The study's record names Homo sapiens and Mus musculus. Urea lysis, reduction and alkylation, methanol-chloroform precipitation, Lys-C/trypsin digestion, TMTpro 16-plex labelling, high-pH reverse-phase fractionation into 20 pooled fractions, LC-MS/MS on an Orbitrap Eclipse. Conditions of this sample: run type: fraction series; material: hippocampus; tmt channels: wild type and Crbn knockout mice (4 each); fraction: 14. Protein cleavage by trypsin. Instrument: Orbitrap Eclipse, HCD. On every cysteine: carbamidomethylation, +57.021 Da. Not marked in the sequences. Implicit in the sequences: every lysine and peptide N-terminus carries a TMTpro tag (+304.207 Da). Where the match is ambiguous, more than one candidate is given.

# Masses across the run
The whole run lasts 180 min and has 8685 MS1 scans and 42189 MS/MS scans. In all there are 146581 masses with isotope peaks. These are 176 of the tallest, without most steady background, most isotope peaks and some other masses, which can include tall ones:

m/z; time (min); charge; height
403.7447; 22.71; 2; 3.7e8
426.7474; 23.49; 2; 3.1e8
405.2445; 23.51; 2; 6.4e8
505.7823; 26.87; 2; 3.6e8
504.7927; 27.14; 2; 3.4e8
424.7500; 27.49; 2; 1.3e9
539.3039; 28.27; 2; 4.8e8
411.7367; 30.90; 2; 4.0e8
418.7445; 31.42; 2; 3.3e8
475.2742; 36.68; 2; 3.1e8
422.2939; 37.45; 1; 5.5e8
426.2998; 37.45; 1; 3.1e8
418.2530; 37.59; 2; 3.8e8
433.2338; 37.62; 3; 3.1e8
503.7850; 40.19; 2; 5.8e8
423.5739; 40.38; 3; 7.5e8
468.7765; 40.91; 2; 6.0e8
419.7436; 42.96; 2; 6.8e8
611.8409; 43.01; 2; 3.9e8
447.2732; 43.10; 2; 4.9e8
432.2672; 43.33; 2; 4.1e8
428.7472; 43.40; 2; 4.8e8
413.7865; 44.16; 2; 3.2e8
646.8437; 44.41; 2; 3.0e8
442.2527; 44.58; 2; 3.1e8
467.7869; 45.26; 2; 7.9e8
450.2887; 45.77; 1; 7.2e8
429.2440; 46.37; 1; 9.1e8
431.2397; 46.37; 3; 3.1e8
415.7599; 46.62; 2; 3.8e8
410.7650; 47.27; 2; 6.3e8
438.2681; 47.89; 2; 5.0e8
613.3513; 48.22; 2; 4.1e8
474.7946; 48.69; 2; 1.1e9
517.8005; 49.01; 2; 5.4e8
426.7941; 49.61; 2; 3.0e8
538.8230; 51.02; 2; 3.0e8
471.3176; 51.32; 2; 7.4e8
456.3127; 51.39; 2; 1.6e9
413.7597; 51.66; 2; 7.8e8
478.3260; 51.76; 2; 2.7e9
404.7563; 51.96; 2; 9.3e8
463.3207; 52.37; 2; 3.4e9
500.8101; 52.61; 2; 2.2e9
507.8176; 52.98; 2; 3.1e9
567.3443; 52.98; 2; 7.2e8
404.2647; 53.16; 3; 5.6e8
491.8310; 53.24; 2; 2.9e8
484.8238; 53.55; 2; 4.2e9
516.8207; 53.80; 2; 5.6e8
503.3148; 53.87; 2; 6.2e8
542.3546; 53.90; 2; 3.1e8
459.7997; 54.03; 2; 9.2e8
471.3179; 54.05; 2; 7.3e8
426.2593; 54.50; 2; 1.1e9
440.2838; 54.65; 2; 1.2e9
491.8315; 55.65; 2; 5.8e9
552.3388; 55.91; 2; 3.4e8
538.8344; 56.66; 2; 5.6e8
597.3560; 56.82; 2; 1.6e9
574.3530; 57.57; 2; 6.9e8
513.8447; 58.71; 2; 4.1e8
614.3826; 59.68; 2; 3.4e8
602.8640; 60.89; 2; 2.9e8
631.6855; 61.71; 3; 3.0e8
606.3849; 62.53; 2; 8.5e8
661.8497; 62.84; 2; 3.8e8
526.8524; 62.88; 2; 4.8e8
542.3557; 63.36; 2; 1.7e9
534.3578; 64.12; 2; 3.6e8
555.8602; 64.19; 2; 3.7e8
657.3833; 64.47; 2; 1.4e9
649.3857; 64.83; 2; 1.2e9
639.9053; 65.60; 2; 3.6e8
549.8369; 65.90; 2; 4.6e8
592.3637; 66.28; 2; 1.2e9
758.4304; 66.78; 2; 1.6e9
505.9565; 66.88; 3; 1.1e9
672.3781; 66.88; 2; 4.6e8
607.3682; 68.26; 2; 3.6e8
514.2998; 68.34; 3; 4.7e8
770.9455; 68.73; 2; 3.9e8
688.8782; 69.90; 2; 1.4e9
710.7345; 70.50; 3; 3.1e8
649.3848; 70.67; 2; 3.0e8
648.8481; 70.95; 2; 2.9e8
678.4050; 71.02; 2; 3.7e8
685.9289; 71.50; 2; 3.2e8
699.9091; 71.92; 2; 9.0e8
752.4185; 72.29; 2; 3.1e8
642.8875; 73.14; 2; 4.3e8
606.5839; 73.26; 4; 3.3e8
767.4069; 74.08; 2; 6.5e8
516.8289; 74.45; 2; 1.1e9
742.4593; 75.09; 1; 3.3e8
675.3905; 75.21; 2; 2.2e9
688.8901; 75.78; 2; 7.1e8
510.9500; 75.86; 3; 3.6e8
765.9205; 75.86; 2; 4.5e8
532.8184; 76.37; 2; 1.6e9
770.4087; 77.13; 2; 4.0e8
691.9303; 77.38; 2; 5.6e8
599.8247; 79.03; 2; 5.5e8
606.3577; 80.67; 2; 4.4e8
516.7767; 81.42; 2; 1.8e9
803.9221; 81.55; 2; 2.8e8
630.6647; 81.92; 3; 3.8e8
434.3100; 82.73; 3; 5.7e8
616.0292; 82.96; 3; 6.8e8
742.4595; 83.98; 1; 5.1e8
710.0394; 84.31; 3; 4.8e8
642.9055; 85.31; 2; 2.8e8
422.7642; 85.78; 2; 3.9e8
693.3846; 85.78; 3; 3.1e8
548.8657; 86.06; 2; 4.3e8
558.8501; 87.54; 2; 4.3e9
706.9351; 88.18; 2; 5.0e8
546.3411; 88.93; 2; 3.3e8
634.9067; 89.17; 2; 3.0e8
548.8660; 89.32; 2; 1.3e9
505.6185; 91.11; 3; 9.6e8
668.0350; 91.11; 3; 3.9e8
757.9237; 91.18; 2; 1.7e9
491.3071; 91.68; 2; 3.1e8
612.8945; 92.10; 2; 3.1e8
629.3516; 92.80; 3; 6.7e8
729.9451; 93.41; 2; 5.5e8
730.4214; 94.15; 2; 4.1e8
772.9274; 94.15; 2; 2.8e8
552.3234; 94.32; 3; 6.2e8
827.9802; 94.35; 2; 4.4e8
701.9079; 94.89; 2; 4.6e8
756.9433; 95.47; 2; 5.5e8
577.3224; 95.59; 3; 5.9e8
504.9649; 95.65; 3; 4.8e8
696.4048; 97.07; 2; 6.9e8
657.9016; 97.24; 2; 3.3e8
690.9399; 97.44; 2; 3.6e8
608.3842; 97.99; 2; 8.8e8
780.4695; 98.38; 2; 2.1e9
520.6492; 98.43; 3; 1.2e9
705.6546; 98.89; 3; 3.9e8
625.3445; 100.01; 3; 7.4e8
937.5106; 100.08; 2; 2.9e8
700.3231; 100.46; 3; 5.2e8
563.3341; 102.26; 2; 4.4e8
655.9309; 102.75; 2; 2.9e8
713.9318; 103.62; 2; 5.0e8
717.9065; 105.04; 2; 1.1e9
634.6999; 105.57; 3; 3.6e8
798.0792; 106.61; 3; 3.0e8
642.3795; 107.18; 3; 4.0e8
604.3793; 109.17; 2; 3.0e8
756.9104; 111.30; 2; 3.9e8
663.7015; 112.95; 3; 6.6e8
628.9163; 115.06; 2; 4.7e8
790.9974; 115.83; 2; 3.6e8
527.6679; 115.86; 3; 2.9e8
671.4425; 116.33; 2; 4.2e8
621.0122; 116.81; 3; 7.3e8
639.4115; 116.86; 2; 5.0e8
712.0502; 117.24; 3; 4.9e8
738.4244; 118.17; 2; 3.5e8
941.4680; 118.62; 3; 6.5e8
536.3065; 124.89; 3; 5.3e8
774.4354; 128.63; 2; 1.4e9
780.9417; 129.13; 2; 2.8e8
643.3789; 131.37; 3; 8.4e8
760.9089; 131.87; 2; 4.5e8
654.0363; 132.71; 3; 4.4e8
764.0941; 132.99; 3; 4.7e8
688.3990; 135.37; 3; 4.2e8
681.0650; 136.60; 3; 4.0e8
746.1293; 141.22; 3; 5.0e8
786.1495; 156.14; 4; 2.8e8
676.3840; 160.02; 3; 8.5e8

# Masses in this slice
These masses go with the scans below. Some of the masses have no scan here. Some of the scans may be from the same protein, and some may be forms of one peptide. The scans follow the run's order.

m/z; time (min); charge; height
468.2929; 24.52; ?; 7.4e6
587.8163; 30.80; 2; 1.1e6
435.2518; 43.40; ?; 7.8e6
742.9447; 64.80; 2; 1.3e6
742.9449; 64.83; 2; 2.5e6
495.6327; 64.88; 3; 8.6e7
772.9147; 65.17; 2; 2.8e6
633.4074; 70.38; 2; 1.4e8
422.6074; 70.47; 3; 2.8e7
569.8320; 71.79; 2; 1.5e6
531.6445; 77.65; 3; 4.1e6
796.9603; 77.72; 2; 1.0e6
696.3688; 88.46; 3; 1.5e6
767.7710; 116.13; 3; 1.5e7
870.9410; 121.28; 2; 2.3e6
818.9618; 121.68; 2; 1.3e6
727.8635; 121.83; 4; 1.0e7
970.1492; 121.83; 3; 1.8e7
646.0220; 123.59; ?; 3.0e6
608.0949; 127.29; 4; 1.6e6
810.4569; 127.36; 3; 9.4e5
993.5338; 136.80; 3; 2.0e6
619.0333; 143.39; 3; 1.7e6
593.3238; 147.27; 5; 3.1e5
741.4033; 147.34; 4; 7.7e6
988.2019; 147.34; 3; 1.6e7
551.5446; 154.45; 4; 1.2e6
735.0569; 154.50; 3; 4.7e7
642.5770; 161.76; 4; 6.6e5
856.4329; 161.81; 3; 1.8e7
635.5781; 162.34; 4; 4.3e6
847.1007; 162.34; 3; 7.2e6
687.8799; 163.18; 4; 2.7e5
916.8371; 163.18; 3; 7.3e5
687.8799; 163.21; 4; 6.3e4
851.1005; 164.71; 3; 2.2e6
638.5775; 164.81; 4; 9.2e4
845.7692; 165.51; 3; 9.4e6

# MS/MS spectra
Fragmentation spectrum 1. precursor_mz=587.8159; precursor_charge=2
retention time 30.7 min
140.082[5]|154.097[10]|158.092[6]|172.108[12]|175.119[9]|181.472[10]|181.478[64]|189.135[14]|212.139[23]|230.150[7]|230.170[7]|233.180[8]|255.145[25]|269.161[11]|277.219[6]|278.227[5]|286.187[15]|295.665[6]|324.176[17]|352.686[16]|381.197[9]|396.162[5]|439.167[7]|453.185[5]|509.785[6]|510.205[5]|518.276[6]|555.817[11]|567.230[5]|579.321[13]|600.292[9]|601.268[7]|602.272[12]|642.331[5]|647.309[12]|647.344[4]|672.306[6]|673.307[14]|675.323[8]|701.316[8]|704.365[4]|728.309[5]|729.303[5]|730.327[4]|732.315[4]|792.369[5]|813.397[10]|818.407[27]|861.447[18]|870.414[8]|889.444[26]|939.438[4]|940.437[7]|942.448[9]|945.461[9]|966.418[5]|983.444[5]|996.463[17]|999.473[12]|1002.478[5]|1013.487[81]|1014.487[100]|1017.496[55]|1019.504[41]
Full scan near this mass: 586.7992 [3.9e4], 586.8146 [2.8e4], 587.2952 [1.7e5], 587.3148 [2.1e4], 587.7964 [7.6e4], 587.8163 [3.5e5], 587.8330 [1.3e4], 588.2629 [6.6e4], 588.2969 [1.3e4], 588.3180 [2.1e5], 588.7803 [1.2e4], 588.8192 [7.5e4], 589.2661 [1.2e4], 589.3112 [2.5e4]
Candidates, best first:
- GGGGGGGGGAPR(me) (confidence 0.40)
Peak annotations: 172.108 (y1-NH3); 189.135 (y1); 269.161 (y2-NH3); 286.187 (y2); 642.331 (y8); 647.344 (b6); 704.365 (b7); 813.397 (y11); 818.407 (b9); 861.447 (a10); 889.444 (b10)

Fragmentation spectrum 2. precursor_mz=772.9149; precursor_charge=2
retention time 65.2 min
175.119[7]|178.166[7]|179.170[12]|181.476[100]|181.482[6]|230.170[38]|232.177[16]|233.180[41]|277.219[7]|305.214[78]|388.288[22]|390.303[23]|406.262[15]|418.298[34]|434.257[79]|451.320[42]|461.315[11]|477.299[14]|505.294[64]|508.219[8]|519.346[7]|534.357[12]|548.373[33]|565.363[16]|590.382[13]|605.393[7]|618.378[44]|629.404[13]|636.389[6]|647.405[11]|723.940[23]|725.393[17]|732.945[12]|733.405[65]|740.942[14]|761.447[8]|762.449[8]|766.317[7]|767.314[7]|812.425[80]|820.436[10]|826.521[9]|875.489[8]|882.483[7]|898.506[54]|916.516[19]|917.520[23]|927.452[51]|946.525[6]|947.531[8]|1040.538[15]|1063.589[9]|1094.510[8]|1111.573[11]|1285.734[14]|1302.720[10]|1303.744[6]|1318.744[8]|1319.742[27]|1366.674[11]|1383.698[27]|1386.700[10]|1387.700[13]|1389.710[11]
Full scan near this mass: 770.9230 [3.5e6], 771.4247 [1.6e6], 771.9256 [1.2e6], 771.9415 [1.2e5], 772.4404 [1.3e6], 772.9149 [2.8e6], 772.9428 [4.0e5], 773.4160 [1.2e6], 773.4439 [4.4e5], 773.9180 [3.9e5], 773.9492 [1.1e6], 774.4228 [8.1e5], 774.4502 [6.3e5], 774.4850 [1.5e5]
Candidates, best first:
- EALN(deam)SCNK (confidence 0.99)
Peak annotations: 305.214 (tag ion); 406.262 (a1); 434.257 (b1); 451.320 (y1); 477.299 (a2); 505.294 (b2); 565.363 (y2); 590.382 (a3); 618.378 (b3); 725.393 (y3); 733.405 (b4); 812.425 (y4); 820.436 (b5); 927.452 (y5); 1040.538 (y6); 1094.510 (b7); 1111.573 (y7)

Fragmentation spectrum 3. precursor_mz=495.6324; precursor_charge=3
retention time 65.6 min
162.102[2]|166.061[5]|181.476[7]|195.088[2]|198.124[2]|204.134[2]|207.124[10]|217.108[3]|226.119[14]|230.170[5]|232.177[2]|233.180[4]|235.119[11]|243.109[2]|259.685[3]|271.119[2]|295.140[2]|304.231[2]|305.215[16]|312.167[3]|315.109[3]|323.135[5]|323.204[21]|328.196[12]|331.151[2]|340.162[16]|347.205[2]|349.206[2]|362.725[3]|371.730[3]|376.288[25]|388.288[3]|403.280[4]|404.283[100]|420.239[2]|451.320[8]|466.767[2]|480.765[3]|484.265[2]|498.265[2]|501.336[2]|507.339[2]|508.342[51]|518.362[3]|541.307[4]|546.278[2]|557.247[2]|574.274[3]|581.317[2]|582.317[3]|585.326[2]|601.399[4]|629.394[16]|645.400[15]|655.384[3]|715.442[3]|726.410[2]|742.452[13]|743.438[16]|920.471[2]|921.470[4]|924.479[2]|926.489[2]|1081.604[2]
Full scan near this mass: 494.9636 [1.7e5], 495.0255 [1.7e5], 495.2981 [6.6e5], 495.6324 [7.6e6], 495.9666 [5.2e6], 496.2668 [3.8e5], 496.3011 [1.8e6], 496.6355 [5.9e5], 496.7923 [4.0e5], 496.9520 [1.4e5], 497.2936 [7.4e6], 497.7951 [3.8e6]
Candidates, best first:
- VPQNPHGK (confidence 0.99)
Peak annotations: 195.088 (int. HG); 198.124 (int. PQ-CO); 207.124 (int. PH-CO); 226.119 (int. PQ); 235.119 (int. PH); 243.109 (int. QN); 305.215 (tag ion); 323.204 (y3^2); 340.162 (int. PQN); 371.730 (y4^2); 376.288 (a1); 404.283 (b1); 420.239 (y5-NH3^2); 451.320 (y1); 480.765 (b6-NH3^2); 484.265 (y6-NH3^2); 501.336 (b2); 508.342 (y2); 541.307 (y7^2); 574.274 (int. PQNPH); 601.399 (a3); 629.394 (b3); 645.400 (y3); 715.442 (a4); 726.410 (b4-NH3); 742.452 (y4); 743.438 (b4); 1081.604 (y7)

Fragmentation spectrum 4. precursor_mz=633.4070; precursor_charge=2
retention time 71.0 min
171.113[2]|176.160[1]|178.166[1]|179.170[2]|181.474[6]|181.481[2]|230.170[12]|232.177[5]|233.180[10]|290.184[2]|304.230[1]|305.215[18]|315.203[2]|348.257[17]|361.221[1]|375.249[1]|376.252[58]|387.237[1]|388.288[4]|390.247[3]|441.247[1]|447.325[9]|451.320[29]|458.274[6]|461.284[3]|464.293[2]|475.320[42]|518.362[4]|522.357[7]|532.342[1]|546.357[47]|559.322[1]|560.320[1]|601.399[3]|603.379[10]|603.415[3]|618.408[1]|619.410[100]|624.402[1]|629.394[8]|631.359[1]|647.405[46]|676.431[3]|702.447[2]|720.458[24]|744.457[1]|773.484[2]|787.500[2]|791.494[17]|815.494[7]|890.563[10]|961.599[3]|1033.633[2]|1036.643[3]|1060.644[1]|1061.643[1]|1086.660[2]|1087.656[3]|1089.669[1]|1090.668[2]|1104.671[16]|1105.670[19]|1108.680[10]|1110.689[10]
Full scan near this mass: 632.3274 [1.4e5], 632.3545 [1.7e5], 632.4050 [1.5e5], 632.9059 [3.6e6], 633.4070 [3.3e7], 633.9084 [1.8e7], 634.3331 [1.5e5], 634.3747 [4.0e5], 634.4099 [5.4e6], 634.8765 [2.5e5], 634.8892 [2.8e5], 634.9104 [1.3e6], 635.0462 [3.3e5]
Candidates, best first:
- AVATPAK (confidence 0.99)
Peak annotations: 171.113 (int. VA); 305.215 (tag ion); 348.257 (a1); 376.252 (b1); 447.325 (a2); 451.320 (y1); 475.320 (b2); 518.362 (a3); 522.357 (y2); 546.357 (b3); 601.399 (y3-H2O); 619.410 (y3); 624.402 (parent-H2O^2); 629.394 (b4-H2O); 647.405 (b4); 702.447 (y4-H2O); 720.458 (y4); 744.457 (b5); 773.484 (y5-H2O); 787.500 (a6); 791.494 (y5); 815.494 (b6); 890.563 (y6)

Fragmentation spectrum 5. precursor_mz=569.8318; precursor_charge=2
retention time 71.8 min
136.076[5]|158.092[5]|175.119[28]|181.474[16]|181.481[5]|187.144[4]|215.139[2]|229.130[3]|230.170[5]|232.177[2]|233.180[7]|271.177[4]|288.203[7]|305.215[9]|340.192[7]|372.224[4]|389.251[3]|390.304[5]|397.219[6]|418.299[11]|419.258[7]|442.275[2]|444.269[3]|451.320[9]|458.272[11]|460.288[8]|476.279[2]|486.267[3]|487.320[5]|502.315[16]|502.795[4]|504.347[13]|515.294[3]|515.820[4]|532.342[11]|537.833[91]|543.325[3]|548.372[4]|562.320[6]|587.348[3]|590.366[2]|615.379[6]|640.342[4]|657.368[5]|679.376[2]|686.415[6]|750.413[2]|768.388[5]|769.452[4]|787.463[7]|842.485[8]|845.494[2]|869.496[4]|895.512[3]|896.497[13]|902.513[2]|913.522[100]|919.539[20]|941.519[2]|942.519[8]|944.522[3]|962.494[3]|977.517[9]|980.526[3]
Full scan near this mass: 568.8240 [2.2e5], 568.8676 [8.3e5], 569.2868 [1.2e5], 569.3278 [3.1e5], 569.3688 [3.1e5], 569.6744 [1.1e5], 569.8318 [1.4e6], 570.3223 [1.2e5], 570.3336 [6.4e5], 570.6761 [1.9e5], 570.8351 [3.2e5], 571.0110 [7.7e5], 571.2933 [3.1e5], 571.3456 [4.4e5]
Candidates, best first:
- LNM(ox)ATLR (confidence 0.99)
Peak annotations: 158.092 (y1-NH3); 175.119 (y1); 271.177 (y2-NH3); 288.203 (y2); 305.215 (tag ion); 372.224 (y3-NH3); 389.251 (y3); 390.304 (a1); 418.299 (b1); 442.275 (y4-H2O); 460.288 (y4); 504.347 (a2); 532.342 (b2); 537.833 (parent-CH4SO^2); 543.325 (y5-CH4SO); 615.379 (b3-CH4SO); 657.368 (y6-CH4SO); 679.376 (b3); 686.415 (b4-CH4SO); 750.413 (b4); 787.463 (b5-CH4SO)

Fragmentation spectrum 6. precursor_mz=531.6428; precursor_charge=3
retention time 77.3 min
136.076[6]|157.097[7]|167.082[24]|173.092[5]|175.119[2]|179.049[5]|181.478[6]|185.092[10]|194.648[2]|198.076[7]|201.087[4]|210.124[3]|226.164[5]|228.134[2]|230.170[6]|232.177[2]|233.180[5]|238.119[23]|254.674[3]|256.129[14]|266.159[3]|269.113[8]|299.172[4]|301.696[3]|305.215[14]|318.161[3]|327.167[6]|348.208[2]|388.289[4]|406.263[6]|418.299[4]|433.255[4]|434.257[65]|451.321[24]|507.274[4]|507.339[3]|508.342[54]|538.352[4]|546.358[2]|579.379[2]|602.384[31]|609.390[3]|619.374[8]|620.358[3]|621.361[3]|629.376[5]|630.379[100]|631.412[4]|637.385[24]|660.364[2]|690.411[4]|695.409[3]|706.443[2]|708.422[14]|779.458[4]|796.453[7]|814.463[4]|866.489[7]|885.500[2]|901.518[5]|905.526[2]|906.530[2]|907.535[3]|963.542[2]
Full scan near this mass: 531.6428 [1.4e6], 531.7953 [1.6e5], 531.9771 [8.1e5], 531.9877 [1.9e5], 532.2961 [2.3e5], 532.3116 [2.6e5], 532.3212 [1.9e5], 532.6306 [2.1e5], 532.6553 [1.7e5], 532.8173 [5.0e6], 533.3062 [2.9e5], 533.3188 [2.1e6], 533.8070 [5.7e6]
Candidates, best first:
- EPVPSAAEGK (confidence 0.99)
Peak annotations: 157.097 (int. PS-CO); 167.082 (int. PS-H2O); 173.092 (int. AE-CO); 185.092 (int. PS); 201.087 (int. AE); 226.164 (y1^2); 238.119 (int. PSA-H2O); 254.674 (y2^2); 256.129 (int. PSA); 305.215 (tag ion); 327.167 (int. PSAA); 406.263 (a1); 434.257 (b1); 451.321 (y1); 508.342 (y2); 602.384 (a3); 619.374 (y3-H2O); 620.358 (y3-NH3); 630.379 (b3); 637.385 (y3); 690.411 (y4-H2O); 708.422 (y4); 779.458 (y5); 796.453 (b5-H2O); 814.463 (b5); 866.489 (y6); 885.500 (b6); 963.542 (y7)

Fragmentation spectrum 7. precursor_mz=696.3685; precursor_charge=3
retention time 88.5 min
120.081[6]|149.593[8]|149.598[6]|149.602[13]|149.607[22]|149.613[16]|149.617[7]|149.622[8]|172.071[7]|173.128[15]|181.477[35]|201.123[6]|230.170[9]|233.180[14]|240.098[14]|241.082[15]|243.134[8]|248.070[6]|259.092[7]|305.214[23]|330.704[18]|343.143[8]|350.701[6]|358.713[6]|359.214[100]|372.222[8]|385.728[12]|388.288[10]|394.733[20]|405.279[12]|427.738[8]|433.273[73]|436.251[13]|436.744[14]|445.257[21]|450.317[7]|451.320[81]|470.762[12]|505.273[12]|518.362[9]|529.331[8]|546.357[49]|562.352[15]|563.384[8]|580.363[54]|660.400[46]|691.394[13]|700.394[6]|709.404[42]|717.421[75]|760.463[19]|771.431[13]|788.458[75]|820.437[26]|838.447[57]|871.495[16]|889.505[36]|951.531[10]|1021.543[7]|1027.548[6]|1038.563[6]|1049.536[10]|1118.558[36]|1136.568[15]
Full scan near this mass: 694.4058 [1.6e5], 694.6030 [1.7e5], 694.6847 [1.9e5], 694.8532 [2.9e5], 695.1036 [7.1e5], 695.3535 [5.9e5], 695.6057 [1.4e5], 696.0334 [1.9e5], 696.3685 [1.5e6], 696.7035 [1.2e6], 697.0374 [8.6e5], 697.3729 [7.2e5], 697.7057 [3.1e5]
Candidates, best first:
- QINGATCSIEEEK (confidence 0.99)
Peak annotations: 172.071 (int. NG); 173.128 (int. SI-CO); 201.123 (int. SI); 241.082 (int. EE-H2O); 243.134 (int. IE); 248.070 (int. CS); 259.092 (int. EE); 305.214 (tag ion); 405.279 (a1); 433.273 (b1); 451.320 (y1); 518.362 (a2); 529.331 (b2-NH3); 546.357 (b2); 562.352 (y2-H2O); 580.363 (y2); 660.400 (b3); 691.394 (y3-H2O); 700.394 (b4-NH3); 709.404 (y3); 717.421 (b4); 760.463 (a5); 771.431 (b5-NH3); 788.458 (b5); 820.437 (y4-H2O); 838.447 (y4); 871.495 (b6-H2O); 889.505 (b6); 951.531 (y5); 1021.543 (y6-NH3); 1038.563 (y6); 1049.536 (b7); 1118.558 (b8-H2O); 1136.568 (b8)

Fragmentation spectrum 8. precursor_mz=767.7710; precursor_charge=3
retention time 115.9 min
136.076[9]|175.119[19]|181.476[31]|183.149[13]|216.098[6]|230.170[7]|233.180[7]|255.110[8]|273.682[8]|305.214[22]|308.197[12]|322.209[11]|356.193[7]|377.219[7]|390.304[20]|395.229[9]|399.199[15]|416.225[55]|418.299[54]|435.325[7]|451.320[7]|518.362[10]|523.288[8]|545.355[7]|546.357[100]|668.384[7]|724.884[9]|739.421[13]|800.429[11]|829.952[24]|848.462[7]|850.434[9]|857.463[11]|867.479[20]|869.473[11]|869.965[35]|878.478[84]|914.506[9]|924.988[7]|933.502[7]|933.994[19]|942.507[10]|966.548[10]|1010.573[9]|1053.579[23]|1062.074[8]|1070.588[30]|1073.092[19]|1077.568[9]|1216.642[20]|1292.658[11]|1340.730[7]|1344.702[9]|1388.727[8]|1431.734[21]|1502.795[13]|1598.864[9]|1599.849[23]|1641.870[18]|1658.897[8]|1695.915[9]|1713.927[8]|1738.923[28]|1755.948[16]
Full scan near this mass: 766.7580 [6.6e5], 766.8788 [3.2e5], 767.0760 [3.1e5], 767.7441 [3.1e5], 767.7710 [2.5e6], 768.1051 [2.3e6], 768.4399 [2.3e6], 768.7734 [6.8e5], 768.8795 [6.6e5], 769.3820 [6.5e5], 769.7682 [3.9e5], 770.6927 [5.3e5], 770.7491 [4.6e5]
Candidates, best first:
- LQPPLSQYSVQALRPGSR (confidence 0.90)
Peak annotations: 136.076 (Y immonium); 175.119 (y1); 216.098 (int. SQ); 305.214 (tag ion); 308.197 (int. PPL); 390.304 (a1); 395.229 (int. PPLS); 399.199 (y4-NH3); 416.225 (y4); 418.299 (b1); 518.362 (a2); 523.288 (int. PPLSQ); 546.357 (b2); 668.384 (y6-NH3); 724.884 (y13^2); 739.421 (y7-NH3); 829.952 (y15^2); 867.479 (y8-NH3); 869.473 (y16-H2O^2); 869.965 (y16-NH3^2); 878.478 (y16^2); 933.502 (y17-H2O^2); 933.994 (y17-NH3^2); 942.507 (y17^2); 966.548 (y9-NH3); 1053.579 (y10-NH3); 1216.642 (y11-NH3); 1344.702 (y12-NH3); 1431.734 (y13-NH3); 1641.870 (y15-NH3); 1658.897 (y15); 1738.923 (y16-NH3); 1755.948 (y16)

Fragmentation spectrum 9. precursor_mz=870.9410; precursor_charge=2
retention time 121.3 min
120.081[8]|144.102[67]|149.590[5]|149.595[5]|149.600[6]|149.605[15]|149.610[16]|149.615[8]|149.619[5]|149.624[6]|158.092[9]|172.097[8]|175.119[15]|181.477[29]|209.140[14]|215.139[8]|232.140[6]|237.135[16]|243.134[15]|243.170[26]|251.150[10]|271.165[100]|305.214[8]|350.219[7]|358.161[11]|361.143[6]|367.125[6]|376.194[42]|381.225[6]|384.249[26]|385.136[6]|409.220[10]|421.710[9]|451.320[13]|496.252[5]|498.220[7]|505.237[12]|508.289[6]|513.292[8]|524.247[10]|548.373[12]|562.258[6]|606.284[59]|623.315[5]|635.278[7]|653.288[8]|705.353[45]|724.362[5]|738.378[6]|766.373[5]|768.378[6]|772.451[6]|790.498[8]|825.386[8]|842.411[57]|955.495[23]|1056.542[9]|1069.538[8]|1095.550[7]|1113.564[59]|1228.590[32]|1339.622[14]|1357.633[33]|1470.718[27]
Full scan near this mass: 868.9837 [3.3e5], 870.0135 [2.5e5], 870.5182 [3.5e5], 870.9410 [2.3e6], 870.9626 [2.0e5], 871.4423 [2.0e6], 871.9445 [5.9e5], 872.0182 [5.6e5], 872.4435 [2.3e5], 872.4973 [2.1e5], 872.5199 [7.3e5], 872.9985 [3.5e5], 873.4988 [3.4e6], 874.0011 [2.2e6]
Candidates, best first: not identified

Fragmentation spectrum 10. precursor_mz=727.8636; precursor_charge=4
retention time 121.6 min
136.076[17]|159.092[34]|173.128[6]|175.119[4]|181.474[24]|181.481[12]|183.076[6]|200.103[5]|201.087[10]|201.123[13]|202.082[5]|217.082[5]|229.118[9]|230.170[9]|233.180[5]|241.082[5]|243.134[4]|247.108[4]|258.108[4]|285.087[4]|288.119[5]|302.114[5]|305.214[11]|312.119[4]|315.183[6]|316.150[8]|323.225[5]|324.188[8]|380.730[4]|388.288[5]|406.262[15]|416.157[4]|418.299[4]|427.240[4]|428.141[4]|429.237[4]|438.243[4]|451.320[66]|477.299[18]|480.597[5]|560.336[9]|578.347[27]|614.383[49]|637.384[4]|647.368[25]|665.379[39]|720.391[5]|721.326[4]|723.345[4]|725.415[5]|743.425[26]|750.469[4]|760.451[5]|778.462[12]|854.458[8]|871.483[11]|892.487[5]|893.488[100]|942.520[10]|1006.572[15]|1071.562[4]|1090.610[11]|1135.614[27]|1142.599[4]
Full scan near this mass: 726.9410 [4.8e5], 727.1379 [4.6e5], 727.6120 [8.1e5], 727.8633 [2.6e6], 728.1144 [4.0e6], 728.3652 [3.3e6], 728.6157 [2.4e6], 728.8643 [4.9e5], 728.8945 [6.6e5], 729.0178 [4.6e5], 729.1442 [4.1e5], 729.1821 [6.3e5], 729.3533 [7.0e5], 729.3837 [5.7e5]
Candidates, best first:
- TATSLDLEWDNSEAEAQEYK (confidence 0.99)
Peak annotations: 136.076 (Y immonium); 159.092 (W immonium); 173.128 (int. SL-CO); 183.076 (int. EA-H2O); 200.103 (int. AQ); 201.087 (int. EA); 201.123 (int. SL); 202.082 (int. NS); 217.082 (int. SE); 229.118 (int. LD); 243.134 (int. LE); 258.108 (int. QE); 288.119 (int. SEA); 302.114 (int. WD); 305.214 (tag ion); 316.150 (int. SLD); 406.262 (b1); 416.157 (int. WDN); 427.240 (y4-H2O^2); 429.237 (int. SLDL); 451.320 (y1); 477.299 (b2); 560.336 (b3-H2O); 578.347 (b3); 614.383 (y2); 637.384 (a4); 647.368 (b4-H2O); 665.379 (b4); 725.415 (y3-H2O); 743.425 (y3); 750.469 (a5); 760.451 (b5-H2O); 778.462 (b5); 854.458 (y4-NH3); 871.483 (y4); 893.488 (b6); 942.520 (y5); 1006.572 (b7); 1071.562 (y6); 1135.614 (b8); 1142.599 (y7)

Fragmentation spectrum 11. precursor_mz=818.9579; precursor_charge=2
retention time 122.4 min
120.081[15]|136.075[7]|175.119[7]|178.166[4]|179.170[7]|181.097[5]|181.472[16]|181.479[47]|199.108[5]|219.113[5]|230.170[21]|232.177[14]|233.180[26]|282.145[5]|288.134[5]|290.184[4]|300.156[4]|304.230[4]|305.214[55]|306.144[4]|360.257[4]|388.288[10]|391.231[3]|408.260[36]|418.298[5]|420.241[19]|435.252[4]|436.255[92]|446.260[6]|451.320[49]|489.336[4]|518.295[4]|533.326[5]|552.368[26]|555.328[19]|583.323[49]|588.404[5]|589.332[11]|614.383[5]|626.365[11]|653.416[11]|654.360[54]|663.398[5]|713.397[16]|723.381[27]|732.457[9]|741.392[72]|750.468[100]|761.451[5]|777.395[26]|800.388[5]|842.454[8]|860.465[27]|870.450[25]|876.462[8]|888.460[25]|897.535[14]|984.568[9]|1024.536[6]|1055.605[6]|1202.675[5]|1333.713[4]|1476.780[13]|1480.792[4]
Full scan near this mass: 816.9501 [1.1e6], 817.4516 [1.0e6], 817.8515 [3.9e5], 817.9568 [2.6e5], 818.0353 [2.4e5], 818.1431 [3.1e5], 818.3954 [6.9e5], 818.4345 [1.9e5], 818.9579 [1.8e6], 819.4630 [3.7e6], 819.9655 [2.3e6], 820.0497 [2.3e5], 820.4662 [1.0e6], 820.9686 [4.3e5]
Candidates, best first:
- DIEDVFYK (confidence 0.90)
Peak annotations: 120.081 (F immonium); 136.075 (Y immonium); 305.214 (tag ion); 420.241 (b1); 451.320 (y1); 533.326 (b2); 614.383 (y2); 761.451 (y3); 777.395 (b4); 876.462 (b5)
Probable co-eluting peptide: MFASFPTTK/2 at m/z 819.46, with 552.368 (y2); 583.323 (b2); 653.416 (y3); 654.360 (b3); 741.392 (b4); 750.468 (y4); 888.460 (b5); 897.535 (y5); 984.568 (y6); 1055.605 (y7); 1202.675 (y8)

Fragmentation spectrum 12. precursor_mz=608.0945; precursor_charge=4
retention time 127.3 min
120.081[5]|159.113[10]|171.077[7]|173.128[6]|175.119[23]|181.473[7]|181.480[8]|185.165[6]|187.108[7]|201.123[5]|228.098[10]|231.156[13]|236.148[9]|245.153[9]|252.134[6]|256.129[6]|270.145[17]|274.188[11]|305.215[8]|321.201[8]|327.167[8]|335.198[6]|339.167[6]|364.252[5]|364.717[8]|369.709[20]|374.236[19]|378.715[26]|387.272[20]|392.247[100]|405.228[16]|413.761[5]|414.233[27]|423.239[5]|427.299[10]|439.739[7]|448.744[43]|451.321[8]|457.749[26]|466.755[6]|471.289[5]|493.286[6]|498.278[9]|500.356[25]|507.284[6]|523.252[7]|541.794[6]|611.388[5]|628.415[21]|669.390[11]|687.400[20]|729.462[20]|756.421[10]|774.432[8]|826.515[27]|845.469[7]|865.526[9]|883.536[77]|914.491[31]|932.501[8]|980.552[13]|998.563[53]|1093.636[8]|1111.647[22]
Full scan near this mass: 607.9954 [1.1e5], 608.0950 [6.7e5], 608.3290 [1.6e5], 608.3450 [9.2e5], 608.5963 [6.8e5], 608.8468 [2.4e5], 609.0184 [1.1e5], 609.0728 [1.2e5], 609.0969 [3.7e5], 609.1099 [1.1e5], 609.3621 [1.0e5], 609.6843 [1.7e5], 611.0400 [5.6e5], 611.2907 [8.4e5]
Candidates, best first:
- SPPTSASVSTVIDGPTQILVR (confidence 0.99)
Peak annotations: 159.113 (int. SV-CO); 173.128 (int. TV-CO); 175.119 (y1); 187.108 (int. SV); 201.123 (int. TV); 256.129 (int. GPT); 274.188 (y2); 305.215 (tag ion); 327.167 (int. PTQ); 364.252 (a1); 387.272 (y3); 392.247 (b1); 413.761 (y7^2); 471.289 (b2-H2O); 500.356 (y4); 611.388 (y5-NH3); 628.415 (y5); 669.390 (b4-H2O); 687.400 (b4); 729.462 (y6); 756.421 (b5-H2O); 774.432 (b5); 826.515 (y7); 845.469 (b6); 865.526 (y8-H2O); 883.536 (y8); 914.491 (b7-H2O); 932.501 (b7); 980.552 (y9-H2O); 998.563 (y9); 1093.636 (y10-H2O); 1111.647 (y10)

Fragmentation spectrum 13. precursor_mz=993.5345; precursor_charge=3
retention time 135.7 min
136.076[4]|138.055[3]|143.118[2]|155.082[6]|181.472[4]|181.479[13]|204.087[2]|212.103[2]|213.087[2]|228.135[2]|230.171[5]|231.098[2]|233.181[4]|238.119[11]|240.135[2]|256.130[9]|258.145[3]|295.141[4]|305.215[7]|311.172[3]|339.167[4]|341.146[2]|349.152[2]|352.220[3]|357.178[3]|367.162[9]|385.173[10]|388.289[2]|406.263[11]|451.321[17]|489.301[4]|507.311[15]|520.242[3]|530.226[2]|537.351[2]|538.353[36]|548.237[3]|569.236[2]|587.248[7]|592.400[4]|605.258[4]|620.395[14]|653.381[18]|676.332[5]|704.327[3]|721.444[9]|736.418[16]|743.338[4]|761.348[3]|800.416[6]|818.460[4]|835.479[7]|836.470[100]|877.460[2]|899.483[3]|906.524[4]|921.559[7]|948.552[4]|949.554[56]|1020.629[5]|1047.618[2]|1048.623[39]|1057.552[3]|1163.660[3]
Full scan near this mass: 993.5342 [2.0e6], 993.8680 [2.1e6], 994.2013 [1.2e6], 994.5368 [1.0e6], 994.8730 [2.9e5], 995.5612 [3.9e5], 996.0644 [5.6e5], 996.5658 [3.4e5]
Candidates, best first:
- TTLTDLVPGTEYGVGISAVM(ox)N(deam)SK (confidence 0.99)
Peak annotations: 136.076 (Y immonium); 155.082 (int. PG); 213.087 (int. TE-H2O); 231.098 (int. TE); 238.119 (int. PGT-H2O); 240.135 (int. GIS-H2O); 256.130 (int. PGT); 258.145 (int. GIS); 305.215 (tag ion); 385.173 (int. PGTE); 406.263 (b1); 451.321 (y1); 489.301 (b2-H2O); 507.311 (b2); 538.353 (y2); 548.237 (int. PGTEY); 592.400 (a3); 605.258 (int. PGTEYG); 620.395 (b3); 653.381 (y3); 721.444 (b4); 736.418 (y4-CH4SO); 800.416 (y4); 818.460 (b5-H2O); 836.470 (b5); 899.483 (y5); 906.524 (y6-CH4SO); 921.559 (a6); 949.554 (b6); 1020.629 (a7); 1048.623 (b7); 1057.552 (y7); 1163.660 (y9-CH4SO)

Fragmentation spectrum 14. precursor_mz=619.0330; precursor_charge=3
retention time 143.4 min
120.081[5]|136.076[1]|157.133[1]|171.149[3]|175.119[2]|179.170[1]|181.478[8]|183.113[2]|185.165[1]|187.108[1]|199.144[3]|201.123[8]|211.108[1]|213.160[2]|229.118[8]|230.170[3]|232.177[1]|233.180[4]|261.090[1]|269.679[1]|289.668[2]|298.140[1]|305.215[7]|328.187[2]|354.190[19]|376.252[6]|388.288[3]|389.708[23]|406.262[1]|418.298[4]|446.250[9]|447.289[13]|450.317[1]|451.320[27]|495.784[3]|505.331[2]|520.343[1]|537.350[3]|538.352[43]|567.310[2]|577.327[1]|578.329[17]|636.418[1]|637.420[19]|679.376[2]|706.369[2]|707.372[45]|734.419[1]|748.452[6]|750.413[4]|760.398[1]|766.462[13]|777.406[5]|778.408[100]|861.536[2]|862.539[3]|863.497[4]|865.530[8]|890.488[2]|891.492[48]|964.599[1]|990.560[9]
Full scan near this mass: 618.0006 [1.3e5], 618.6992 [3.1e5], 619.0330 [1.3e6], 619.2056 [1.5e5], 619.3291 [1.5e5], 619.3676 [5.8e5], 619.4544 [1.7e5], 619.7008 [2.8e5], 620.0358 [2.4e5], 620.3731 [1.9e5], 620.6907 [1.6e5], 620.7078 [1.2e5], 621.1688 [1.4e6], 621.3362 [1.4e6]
Candidates, best first:
- AAMEALVVEVSK (confidence 0.99)
Peak annotations: 171.149 (int. VV-CO); 185.165 (int. LV-CO); 187.108 (int. VS); 199.144 (int. VV); 201.123 (int. VE-CO); 211.108 (int. VE-H2O); 213.160 (int. LV); 229.118 (int. VE); 261.090 (int. ME); 269.679 (y2^2); 305.215 (tag ion); 328.187 (int. VVE); 376.252 (b1); 447.289 (b2); 451.320 (y1); 520.343 (y2-H2O); 538.352 (y2); 578.329 (b3); 637.420 (y3); 679.376 (a4); 707.372 (b4); 748.452 (y4-H2O); 750.413 (a5); 760.398 (b5-H2O); 766.462 (y4); 778.408 (b5); 863.497 (a6); 865.530 (y5); 891.492 (b6); 964.599 (y6); 990.560 (b7)

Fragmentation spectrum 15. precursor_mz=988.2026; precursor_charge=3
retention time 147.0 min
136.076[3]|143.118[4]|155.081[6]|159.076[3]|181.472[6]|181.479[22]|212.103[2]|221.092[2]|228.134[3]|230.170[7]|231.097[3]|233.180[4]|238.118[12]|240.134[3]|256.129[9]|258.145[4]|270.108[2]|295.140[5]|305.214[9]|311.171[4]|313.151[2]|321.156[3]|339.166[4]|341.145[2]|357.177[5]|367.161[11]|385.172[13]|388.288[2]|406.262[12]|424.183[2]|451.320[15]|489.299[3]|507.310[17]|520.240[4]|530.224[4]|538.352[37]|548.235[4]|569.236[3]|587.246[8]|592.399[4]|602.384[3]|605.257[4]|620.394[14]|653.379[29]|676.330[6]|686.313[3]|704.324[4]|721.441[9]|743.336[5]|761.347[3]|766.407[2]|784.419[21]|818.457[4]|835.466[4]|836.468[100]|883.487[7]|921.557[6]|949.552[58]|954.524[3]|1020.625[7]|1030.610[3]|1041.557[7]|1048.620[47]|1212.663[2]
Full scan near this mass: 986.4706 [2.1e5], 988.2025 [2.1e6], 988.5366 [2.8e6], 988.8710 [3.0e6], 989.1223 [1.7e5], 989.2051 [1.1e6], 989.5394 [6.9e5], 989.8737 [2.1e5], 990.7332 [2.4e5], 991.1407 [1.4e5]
Relative to scan 13, this peptide measures about 16.00 Da lighter. Shared peaks include scan 13's b3, b4, b5, b6, b7, y1, y2 and y3. Moved by the same mass: that scan's y4 to 784.419, y5 to 883.487, y7 to 1041.557.
Candidates, best first:
- TTLTDLVPGTEYGVGISAVMN(deam)SK (confidence 0.99)
Peak annotations: 136.076 (Y immonium); 155.081 (int. PG); 159.076 (int. GT); 221.092 (int. YG); 231.097 (int. TE); 238.118 (int. PGT-H2O); 240.134 (int. GIS-H2O); 256.129 (int. PGT); 258.145 (int. GIS); 305.214 (tag ion); 385.172 (int. PGTE); 406.262 (b1); 451.320 (y1); 489.299 (b2-H2O); 507.310 (b2); 538.352 (y2); 548.235 (int. PGTEY); 592.399 (a3); 602.384 (b3-H2O); 605.257 (int. PGTEYG); 620.394 (b3); 653.379 (y3); 721.441 (b4); 766.407 (y4-H2O); 784.419 (y4); 818.457 (b5-H2O); 836.468 (b5); 883.487 (y5); 921.557 (a6); 949.552 (b6); 954.524 (y6); 1020.625 (a7); 1030.610 (b7-H2O); 1041.557 (y7); 1048.620 (b7)

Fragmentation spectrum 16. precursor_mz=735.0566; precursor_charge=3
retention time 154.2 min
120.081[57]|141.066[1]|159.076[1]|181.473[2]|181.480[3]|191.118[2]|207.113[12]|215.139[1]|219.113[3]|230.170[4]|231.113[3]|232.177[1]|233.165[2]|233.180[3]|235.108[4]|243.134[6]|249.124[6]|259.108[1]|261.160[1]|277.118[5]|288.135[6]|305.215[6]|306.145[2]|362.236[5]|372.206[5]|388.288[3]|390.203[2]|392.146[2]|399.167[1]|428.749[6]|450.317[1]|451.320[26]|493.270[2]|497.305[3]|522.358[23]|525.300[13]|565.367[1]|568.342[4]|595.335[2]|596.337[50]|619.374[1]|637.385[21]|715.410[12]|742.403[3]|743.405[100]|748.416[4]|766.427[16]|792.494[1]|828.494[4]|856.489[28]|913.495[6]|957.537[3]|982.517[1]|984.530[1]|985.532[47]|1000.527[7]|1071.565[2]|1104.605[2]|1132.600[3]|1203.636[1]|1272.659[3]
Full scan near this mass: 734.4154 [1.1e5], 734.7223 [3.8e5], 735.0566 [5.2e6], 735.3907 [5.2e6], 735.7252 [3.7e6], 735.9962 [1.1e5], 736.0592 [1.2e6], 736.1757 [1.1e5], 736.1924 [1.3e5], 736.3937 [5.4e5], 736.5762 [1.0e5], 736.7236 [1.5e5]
Candidates, best first:
- GYAFIEFASFEDAK (confidence 0.99)
Peak annotations: 120.081 (F immonium); 141.066 (int. AS-H2O); 159.076 (int. AS); 191.118 (int. AF-CO); 207.113 (int. YA-CO); 215.139 (int. IE-CO); 219.113 (int. AF); 233.165 (int. FI-CO); 235.108 (int. YA); 243.134 (int. IE); 249.124 (int. EF-CO); 259.108 (int. EF-H2O); 261.160 (int. FI); 277.118 (int. EF); 288.135 (int. FAS-H2O); 305.215 (tag ion); 306.145 (int. FAS); 362.236 (b1); 390.203 (int. FIE); 392.146 (int. FED); 451.320 (y1); 497.305 (a2); 522.358 (y2); 525.300 (b2); 568.342 (a3); 596.337 (b3); 619.374 (y3-H2O); 637.385 (y3); 715.410 (a4); 743.405 (b4); 748.416 (y4-H2O); 766.427 (y4); 828.494 (a5); 856.489 (b5); 913.495 (y5); 957.537 (a6); 982.517 (y6-H2O); 985.532 (b6); 1000.527 (y6); 1071.565 (y7); 1104.605 (a7); 1132.600 (b7); 1203.636 (b8); 1272.659 (b9-H2O)

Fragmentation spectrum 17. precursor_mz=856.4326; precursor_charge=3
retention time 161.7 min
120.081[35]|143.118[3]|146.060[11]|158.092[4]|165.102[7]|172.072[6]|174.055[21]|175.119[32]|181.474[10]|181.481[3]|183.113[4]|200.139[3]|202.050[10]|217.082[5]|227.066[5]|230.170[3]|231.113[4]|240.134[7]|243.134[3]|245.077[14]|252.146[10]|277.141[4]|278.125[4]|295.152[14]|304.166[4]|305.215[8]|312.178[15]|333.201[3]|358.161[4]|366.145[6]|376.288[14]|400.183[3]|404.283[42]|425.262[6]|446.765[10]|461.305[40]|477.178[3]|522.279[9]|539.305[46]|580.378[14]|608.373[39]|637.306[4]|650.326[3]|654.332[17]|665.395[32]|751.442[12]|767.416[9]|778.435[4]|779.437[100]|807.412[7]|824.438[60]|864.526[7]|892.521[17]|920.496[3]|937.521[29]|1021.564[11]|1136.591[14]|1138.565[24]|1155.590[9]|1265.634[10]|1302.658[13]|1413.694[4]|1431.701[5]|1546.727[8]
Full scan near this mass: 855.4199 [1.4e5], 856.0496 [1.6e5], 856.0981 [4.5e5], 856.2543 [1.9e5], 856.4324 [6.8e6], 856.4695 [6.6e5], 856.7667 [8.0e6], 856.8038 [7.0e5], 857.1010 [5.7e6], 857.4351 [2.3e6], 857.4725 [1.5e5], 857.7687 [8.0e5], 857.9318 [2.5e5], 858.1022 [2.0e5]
Candidates, best first:
- VGFGNLEDEFW(diox)LGLDNIHR (confidence 0.90)
Peak annotations: 120.081 (F immonium); 158.092 (y1-NH3); 172.072 (int. GN); 175.119 (y1); 217.082 (int. ED-CO); 227.066 (int. ED-H2O); 243.134 (int. LE); 245.077 (int. ED); 295.152 (y2-NH3); 305.215 (tag ion); 312.178 (y2); 358.161 (int. LED); 366.145 (int. FW(diox)); 376.288 (a1); 400.183 (int. GLDN); 404.283 (b1); 425.262 (y3); 461.305 (b2); 522.279 (y4-NH3); 539.305 (y4); 580.378 (a3); 608.373 (b3); 637.306 (y5-NH3); 654.332 (y5); 665.395 (b4); 751.442 (a5); 767.416 (y6); 779.437 (b5); 807.412 (y7-NH3); 824.438 (y7); 864.526 (a6); 892.521 (b6); 920.496 (y8-NH3); 937.521 (y8); 1021.564 (b7); 1136.591 (b8); 1138.565 (y9-NH3); 1155.590 (y9); 1265.634 (b9); 1302.658 (y10); 1413.694 (y11-H2O); 1431.701 (y11); 1546.727 (y12)

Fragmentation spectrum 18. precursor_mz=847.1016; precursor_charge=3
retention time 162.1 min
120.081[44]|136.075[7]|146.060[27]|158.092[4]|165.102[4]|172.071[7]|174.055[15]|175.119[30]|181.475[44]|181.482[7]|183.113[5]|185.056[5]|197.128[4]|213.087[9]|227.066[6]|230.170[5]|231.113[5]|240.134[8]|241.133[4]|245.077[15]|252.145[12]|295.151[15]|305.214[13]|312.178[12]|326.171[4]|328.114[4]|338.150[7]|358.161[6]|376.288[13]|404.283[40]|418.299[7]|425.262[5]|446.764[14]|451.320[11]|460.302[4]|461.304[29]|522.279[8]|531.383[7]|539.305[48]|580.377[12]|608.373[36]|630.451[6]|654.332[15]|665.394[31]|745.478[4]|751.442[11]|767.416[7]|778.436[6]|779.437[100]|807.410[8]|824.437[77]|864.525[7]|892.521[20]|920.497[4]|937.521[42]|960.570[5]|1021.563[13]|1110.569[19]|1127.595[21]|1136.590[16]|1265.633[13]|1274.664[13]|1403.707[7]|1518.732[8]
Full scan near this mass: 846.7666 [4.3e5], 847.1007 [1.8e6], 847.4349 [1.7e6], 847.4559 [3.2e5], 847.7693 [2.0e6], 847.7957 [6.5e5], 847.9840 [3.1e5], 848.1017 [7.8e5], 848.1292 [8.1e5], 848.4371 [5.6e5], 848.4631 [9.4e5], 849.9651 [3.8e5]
Relative to scan 17, the neutral mass is about 27.99 Da lighter. Recurring here: that scan's y1, y2, y3, y4, y5, y6, y7 and y8. Shifted by that mass: scan 17's y9 to 1127.595, y10 to 1274.664, y11 to 1403.707, y12 to 1518.732.
Candidates, best first:
- VGFGNLEDEFW(kyn)LGLDNIHR (confidence 0.90)
Peak annotations: 120.081 (F immonium); 158.092 (y1-NH3); 172.071 (int. GN); 175.119 (y1); 227.066 (int. ED-H2O); 245.077 (int. ED); 295.151 (y2-NH3); 305.214 (tag ion); 312.178 (y2); 338.150 (int. FW(kyn)); 358.161 (int. LED); 376.288 (a1); 404.283 (b1); 425.262 (y3); 461.304 (b2); 522.279 (y4-NH3); 539.305 (y4); 580.377 (a3); 608.373 (b3); 654.332 (y5); 665.394 (b4); 751.442 (a5); 767.416 (y6); 779.437 (b5); 807.410 (y7-NH3); 824.437 (y7); 864.525 (a6); 892.521 (b6); 920.497 (y8-NH3); 937.521 (y8); 1021.563 (b7); 1110.569 (y9-NH3); 1127.595 (y9); 1136.590 (b8); 1265.633 (b9); 1274.664 (y10); 1403.707 (y11); 1518.732 (y12)

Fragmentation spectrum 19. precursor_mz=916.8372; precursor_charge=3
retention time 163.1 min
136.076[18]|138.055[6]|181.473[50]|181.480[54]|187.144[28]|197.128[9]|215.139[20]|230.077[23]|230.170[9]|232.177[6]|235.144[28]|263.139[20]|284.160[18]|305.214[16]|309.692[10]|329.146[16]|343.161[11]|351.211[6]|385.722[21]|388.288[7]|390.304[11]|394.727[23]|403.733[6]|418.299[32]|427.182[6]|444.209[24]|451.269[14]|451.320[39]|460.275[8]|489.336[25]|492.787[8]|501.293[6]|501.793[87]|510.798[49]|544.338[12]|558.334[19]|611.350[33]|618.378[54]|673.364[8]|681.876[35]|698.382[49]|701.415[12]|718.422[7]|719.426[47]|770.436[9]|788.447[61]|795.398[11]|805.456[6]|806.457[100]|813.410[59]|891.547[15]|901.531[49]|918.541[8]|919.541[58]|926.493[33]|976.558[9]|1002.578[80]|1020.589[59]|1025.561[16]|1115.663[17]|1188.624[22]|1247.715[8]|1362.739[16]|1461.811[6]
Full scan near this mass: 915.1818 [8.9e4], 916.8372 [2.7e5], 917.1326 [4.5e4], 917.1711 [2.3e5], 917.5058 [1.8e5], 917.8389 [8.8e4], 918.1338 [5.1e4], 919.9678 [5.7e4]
Candidates, best first:
- IAETSITINDVVYVIDSCK (confidence 0.99)
Peak annotations: 136.076 (Y immonium); 187.144 (int. IT-CO); 197.128 (int. IT-H2O); 215.139 (int. IT); 230.077 (int. ND); 235.144 (int. VY-CO); 263.139 (int. VY); 305.214 (tag ion); 329.146 (int. NDV); 343.161 (int. IND); 390.304 (a1); 418.299 (b1); 444.209 (int. TIND); 451.320 (y1); 489.336 (b2); 611.350 (y2); 618.378 (b3); 698.382 (y3); 701.415 (b4-H2O); 719.426 (b4); 788.447 (b5-H2O); 795.398 (y4-H2O); 806.457 (b5); 813.410 (y4); 891.547 (a6); 901.531 (b6-H2O); 919.541 (b6); 926.493 (y5); 1002.578 (b7-H2O); 1020.589 (b7); 1025.561 (y6); 1115.663 (b8-H2O); 1188.624 (y7); 1247.715 (b9); 1362.739 (b10); 1461.811 (b11)

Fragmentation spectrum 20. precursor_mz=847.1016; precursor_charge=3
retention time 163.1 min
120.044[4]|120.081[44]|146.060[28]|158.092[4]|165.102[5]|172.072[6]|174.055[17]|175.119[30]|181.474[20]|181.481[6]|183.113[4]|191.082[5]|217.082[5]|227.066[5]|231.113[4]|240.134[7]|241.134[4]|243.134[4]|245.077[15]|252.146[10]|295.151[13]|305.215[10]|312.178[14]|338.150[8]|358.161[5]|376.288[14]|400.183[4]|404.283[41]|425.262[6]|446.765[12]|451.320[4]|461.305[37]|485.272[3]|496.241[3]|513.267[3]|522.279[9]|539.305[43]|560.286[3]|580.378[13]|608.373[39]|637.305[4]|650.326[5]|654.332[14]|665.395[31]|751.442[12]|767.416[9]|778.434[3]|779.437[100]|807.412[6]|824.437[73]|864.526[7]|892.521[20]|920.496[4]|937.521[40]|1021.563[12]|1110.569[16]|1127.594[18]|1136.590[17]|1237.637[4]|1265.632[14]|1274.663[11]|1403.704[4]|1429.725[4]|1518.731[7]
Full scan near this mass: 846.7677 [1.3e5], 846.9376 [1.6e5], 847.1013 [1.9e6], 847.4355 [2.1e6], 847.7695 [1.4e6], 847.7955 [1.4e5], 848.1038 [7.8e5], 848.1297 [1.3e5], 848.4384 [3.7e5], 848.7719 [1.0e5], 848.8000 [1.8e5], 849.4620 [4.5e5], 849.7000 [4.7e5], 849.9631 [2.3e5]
The same precursor as scan 18. Recurring here: that scan's y5, y6, y7, y8, y9, y10, y11 and y12.
Candidates, best first:
- VGFGNLEDEFW(kyn)LGLDNIHR (confidence 0.90)
Peak annotations: 120.081 (F immonium); 158.092 (y1-NH3); 172.072 (int. GN); 175.119 (y1); 217.082 (int. ED-CO); 227.066 (int. ED-H2O); 243.134 (int. LE); 245.077 (int. ED); 295.151 (y2-NH3); 305.215 (tag ion); 312.178 (y2); 338.150 (int. FW(kyn)); 358.161 (int. LED); 376.288 (a1); 400.183 (int. GLDN); 404.283 (b1); 425.262 (y3); 461.305 (b2); 522.279 (y4-NH3); 539.305 (y4); 580.378 (a3); 608.373 (b3); 637.305 (y5-NH3); 654.332 (y5); 665.395 (b4); 751.442 (a5); 767.416 (y6); 779.437 (b5); 807.412 (y7-NH3); 824.437 (y7); 864.526 (a6); 892.521 (b6); 920.496 (y8-NH3); 937.521 (y8); 1021.563 (b7); 1110.569 (y9-NH3); 1127.594 (y9); 1136.590 (b8); 1237.637 (a9); 1265.632 (b9); 1274.663 (y10); 1403.704 (y11); 1518.731 (y12)

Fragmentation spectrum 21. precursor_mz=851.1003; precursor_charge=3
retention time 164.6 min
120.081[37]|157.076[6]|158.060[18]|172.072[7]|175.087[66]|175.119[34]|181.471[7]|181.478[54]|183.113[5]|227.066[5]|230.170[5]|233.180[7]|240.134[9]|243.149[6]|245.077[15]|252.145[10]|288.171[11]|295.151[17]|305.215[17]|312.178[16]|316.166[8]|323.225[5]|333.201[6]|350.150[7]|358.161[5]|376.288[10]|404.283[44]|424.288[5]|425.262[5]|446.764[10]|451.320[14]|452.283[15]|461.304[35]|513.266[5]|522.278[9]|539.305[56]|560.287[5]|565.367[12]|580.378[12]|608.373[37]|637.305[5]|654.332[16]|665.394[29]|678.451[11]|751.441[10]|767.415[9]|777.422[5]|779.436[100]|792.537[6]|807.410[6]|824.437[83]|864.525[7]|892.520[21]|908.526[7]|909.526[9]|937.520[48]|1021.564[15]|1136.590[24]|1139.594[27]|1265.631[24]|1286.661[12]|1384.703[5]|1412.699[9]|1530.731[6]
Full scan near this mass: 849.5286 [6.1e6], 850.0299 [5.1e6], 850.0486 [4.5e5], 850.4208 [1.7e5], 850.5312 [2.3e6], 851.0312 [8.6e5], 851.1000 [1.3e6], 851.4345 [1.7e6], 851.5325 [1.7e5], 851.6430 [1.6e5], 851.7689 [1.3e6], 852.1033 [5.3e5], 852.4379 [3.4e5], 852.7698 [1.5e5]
Compared with scan 18, this peptide measures about 12.00 Da heavier. The peaks in common include scan 18's y1, y2, y3, y4, y5, y6, y7 and y8. Shifted by that mass: scan 18's y9 to 1139.594, y10 to 1286.661, y12 to 1530.731.
Candidates, best first:
- VGFGNLEDEFW(ox)LGLDNIHR (confidence 0.90)
Peak annotations: 120.081 (F immonium); 172.072 (int. GN); 175.119 (y1); 227.066 (int. ED-H2O); 245.077 (int. ED); 288.171 (int. W(ox)L-CO); 295.151 (y2-NH3); 305.215 (tag ion); 312.178 (y2); 316.166 (int. W(ox)L); 350.150 (int. FW(ox)); 358.161 (int. LED); 376.288 (a1); 404.283 (b1); 425.262 (y3); 461.304 (b2); 522.278 (y4-NH3); 539.305 (y4); 580.378 (a3); 608.373 (b3); 637.305 (y5-NH3); 654.332 (y5); 665.394 (b4); 751.441 (a5); 767.415 (y6); 779.436 (b5); 807.410 (y7-NH3); 824.437 (y7); 864.525 (a6); 892.520 (b6); 937.520 (y8); 1021.564 (b7); 1136.590 (b8); 1139.594 (y9); 1265.631 (b9); 1286.661 (y10); 1384.703 (a10); 1412.699 (b10); 1530.731 (y12)

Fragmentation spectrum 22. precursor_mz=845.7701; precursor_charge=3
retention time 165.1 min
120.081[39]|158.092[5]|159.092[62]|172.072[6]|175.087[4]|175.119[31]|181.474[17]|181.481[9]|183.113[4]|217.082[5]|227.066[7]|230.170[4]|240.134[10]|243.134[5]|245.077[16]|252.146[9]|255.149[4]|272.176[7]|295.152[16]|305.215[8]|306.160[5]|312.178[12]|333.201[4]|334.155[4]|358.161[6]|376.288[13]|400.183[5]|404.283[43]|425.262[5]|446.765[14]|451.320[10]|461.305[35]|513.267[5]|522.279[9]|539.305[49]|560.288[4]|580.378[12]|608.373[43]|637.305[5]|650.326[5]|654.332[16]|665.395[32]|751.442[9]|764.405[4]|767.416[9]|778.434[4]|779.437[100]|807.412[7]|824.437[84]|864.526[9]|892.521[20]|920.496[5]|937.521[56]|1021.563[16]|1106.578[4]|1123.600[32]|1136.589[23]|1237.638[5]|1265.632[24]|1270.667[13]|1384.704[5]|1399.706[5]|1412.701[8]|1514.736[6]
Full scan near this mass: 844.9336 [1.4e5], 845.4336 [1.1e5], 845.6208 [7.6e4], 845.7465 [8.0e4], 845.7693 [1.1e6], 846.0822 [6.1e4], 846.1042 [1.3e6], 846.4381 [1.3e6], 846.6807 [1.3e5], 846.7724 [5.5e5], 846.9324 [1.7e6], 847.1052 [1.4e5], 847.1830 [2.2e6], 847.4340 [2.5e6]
Compared with scan 18, this peptide measures about 3.99 Da lighter. Recurring here: that scan's y1, y2, y3, y4, y5, y6, y7 and y8. Shifted by that mass: that scan's y9 to 1123.600, y10 to 1270.667, y11 to 1399.706, y12 to 1514.736.
Candidates, best first:
- VGFGNLEDEFWLGLDNIHR (confidence 0.99)
Peak annotations: 120.081 (F immonium); 158.092 (y1-NH3); 159.092 (W immonium); 172.072 (int. GN); 175.119 (y1); 217.082 (int. ED-CO); 227.066 (int. ED-H2O); 243.134 (int. LE); 245.077 (int. ED); 295.152 (y2-NH3); 305.215 (tag ion); 306.160 (int. FW-CO); 312.178 (y2); 334.155 (int. FW); 358.161 (int. LED); 376.288 (a1); 400.183 (int. GLDN); 404.283 (b1); 425.262 (y3); 461.305 (b2); 522.279 (y4-NH3); 539.305 (y4); 580.378 (a3); 608.373 (b3); 637.305 (y5-NH3); 654.332 (y5); 665.395 (b4); 751.442 (a5); 767.416 (y6); 779.437 (b5); 807.412 (y7-NH3); 824.437 (y7); 864.526 (a6); 892.521 (b6); 920.496 (y8-NH3); 937.521 (y8); 1021.563 (b7); 1106.578 (y9-NH3); 1123.600 (y9); 1136.589 (b8); 1237.638 (a9); 1265.632 (b9); 1270.667 (y10); 1384.704 (a10); 1399.706 (y11); 1412.701 (b10); 1514.736 (y12)

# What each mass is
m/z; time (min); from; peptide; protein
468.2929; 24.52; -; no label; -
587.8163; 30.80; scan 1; GGGGGGGGGAPR(me) (only a guess); Srsf1, if the peptide is right
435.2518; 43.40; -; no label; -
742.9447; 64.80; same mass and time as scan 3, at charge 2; VPQNPHGK; Ncl
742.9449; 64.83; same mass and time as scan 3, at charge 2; VPQNPHGK; Ncl
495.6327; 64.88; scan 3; VPQNPHGK; Ncl
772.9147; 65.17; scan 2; EALN(deam)SCNK; Ncl
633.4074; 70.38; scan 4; AVATPAK; Ncl (or a close relative)
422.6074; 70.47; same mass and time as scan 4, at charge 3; AVATPAK; Ncl (or a close relative)
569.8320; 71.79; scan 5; LNM(ox)ATLR; Dhx9
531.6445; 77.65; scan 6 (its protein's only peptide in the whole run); EPVPSAAEGK; Cavin2 (rests on one peptide)
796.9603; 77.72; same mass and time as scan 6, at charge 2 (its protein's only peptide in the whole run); EPVPSAAEGK; Cavin2 (rests on one peptide)
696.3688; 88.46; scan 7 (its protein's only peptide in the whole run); QINGATCSIEEEK; Frmd5 (rests on one peptide)
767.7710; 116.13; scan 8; LQPPLSQYSVQALRPGSR; Tnr
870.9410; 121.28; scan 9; no label; -
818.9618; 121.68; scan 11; DIEDVFYK; Srsf1
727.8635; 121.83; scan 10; TATSLDLEWDNSEAEAQEYK; Tnr
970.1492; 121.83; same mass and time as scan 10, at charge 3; TATSLDLEWDNSEAEAQEYK; Tnr
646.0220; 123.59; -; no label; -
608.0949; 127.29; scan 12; SPPTSASVSTVIDGPTQILVR; Tnr
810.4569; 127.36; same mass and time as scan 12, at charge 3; SPPTSASVSTVIDGPTQILVR; Tnr
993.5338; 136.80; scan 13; TTLTDLVPGTEYGVGISAVM(ox)N(deam)SK; Tnr
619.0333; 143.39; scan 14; AAMEALVVEVSK; Dhx9
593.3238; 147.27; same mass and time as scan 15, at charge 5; TTLTDLVPGTEYGVGISAVMN(deam)SK; Tnr
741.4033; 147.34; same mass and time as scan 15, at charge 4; TTLTDLVPGTEYGVGISAVMN(deam)SK; Tnr
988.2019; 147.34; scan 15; TTLTDLVPGTEYGVGISAVMN(deam)SK; Tnr
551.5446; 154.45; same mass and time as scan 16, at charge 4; GYAFIEFASFEDAK; Ncl
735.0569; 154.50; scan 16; GYAFIEFASFEDAK; Ncl
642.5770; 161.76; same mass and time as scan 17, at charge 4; VGFGNLEDEFW(diox)LGLDNIHR; Tnr
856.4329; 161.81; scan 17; VGFGNLEDEFW(diox)LGLDNIHR; Tnr
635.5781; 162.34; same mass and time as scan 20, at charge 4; VGFGNLEDEFW(kyn)LGLDNIHR; Tnr
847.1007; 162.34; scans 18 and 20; VGFGNLEDEFW(kyn)LGLDNIHR; Tnr
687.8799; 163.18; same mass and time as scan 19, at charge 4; IAETSITINDVVYVIDSCK; Dhx9
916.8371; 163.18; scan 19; IAETSITINDVVYVIDSCK; Dhx9
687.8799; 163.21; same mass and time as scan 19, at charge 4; IAETSITINDVVYVIDSCK; Dhx9
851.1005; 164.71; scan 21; VGFGNLEDEFW(ox)LGLDNIHR; Tnr
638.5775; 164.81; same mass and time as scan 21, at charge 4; VGFGNLEDEFW(ox)LGLDNIHR; Tnr
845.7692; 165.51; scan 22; VGFGNLEDEFWLGLDNIHR; Tnr

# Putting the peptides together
- Scans 2, 3, 4 and 16: 4 peptides of Nucleolin (Ncl, P09405). These scans cover residues 89-95, 515-522 and 525-546 of its 707 residues. 1 of the peptides could also come from a close relative.
- Scans 5, 14 and 19: 3 peptides of ATP-dependent RNA helicase A (Dhx9, O70133). These scans cover residues 717-735, 947-953 and 1106-1117 of its 1380 residues.
- Scans 8, 10, 12, 13, 15, 17, 18, 20, 21 and 22: 5 peptides of Tenascin-R (Tnr, Q8BYI9). These scans cover residues 493-513, 552-569, 606-625, 651-673 and 1199-1217 of its 1358 residues.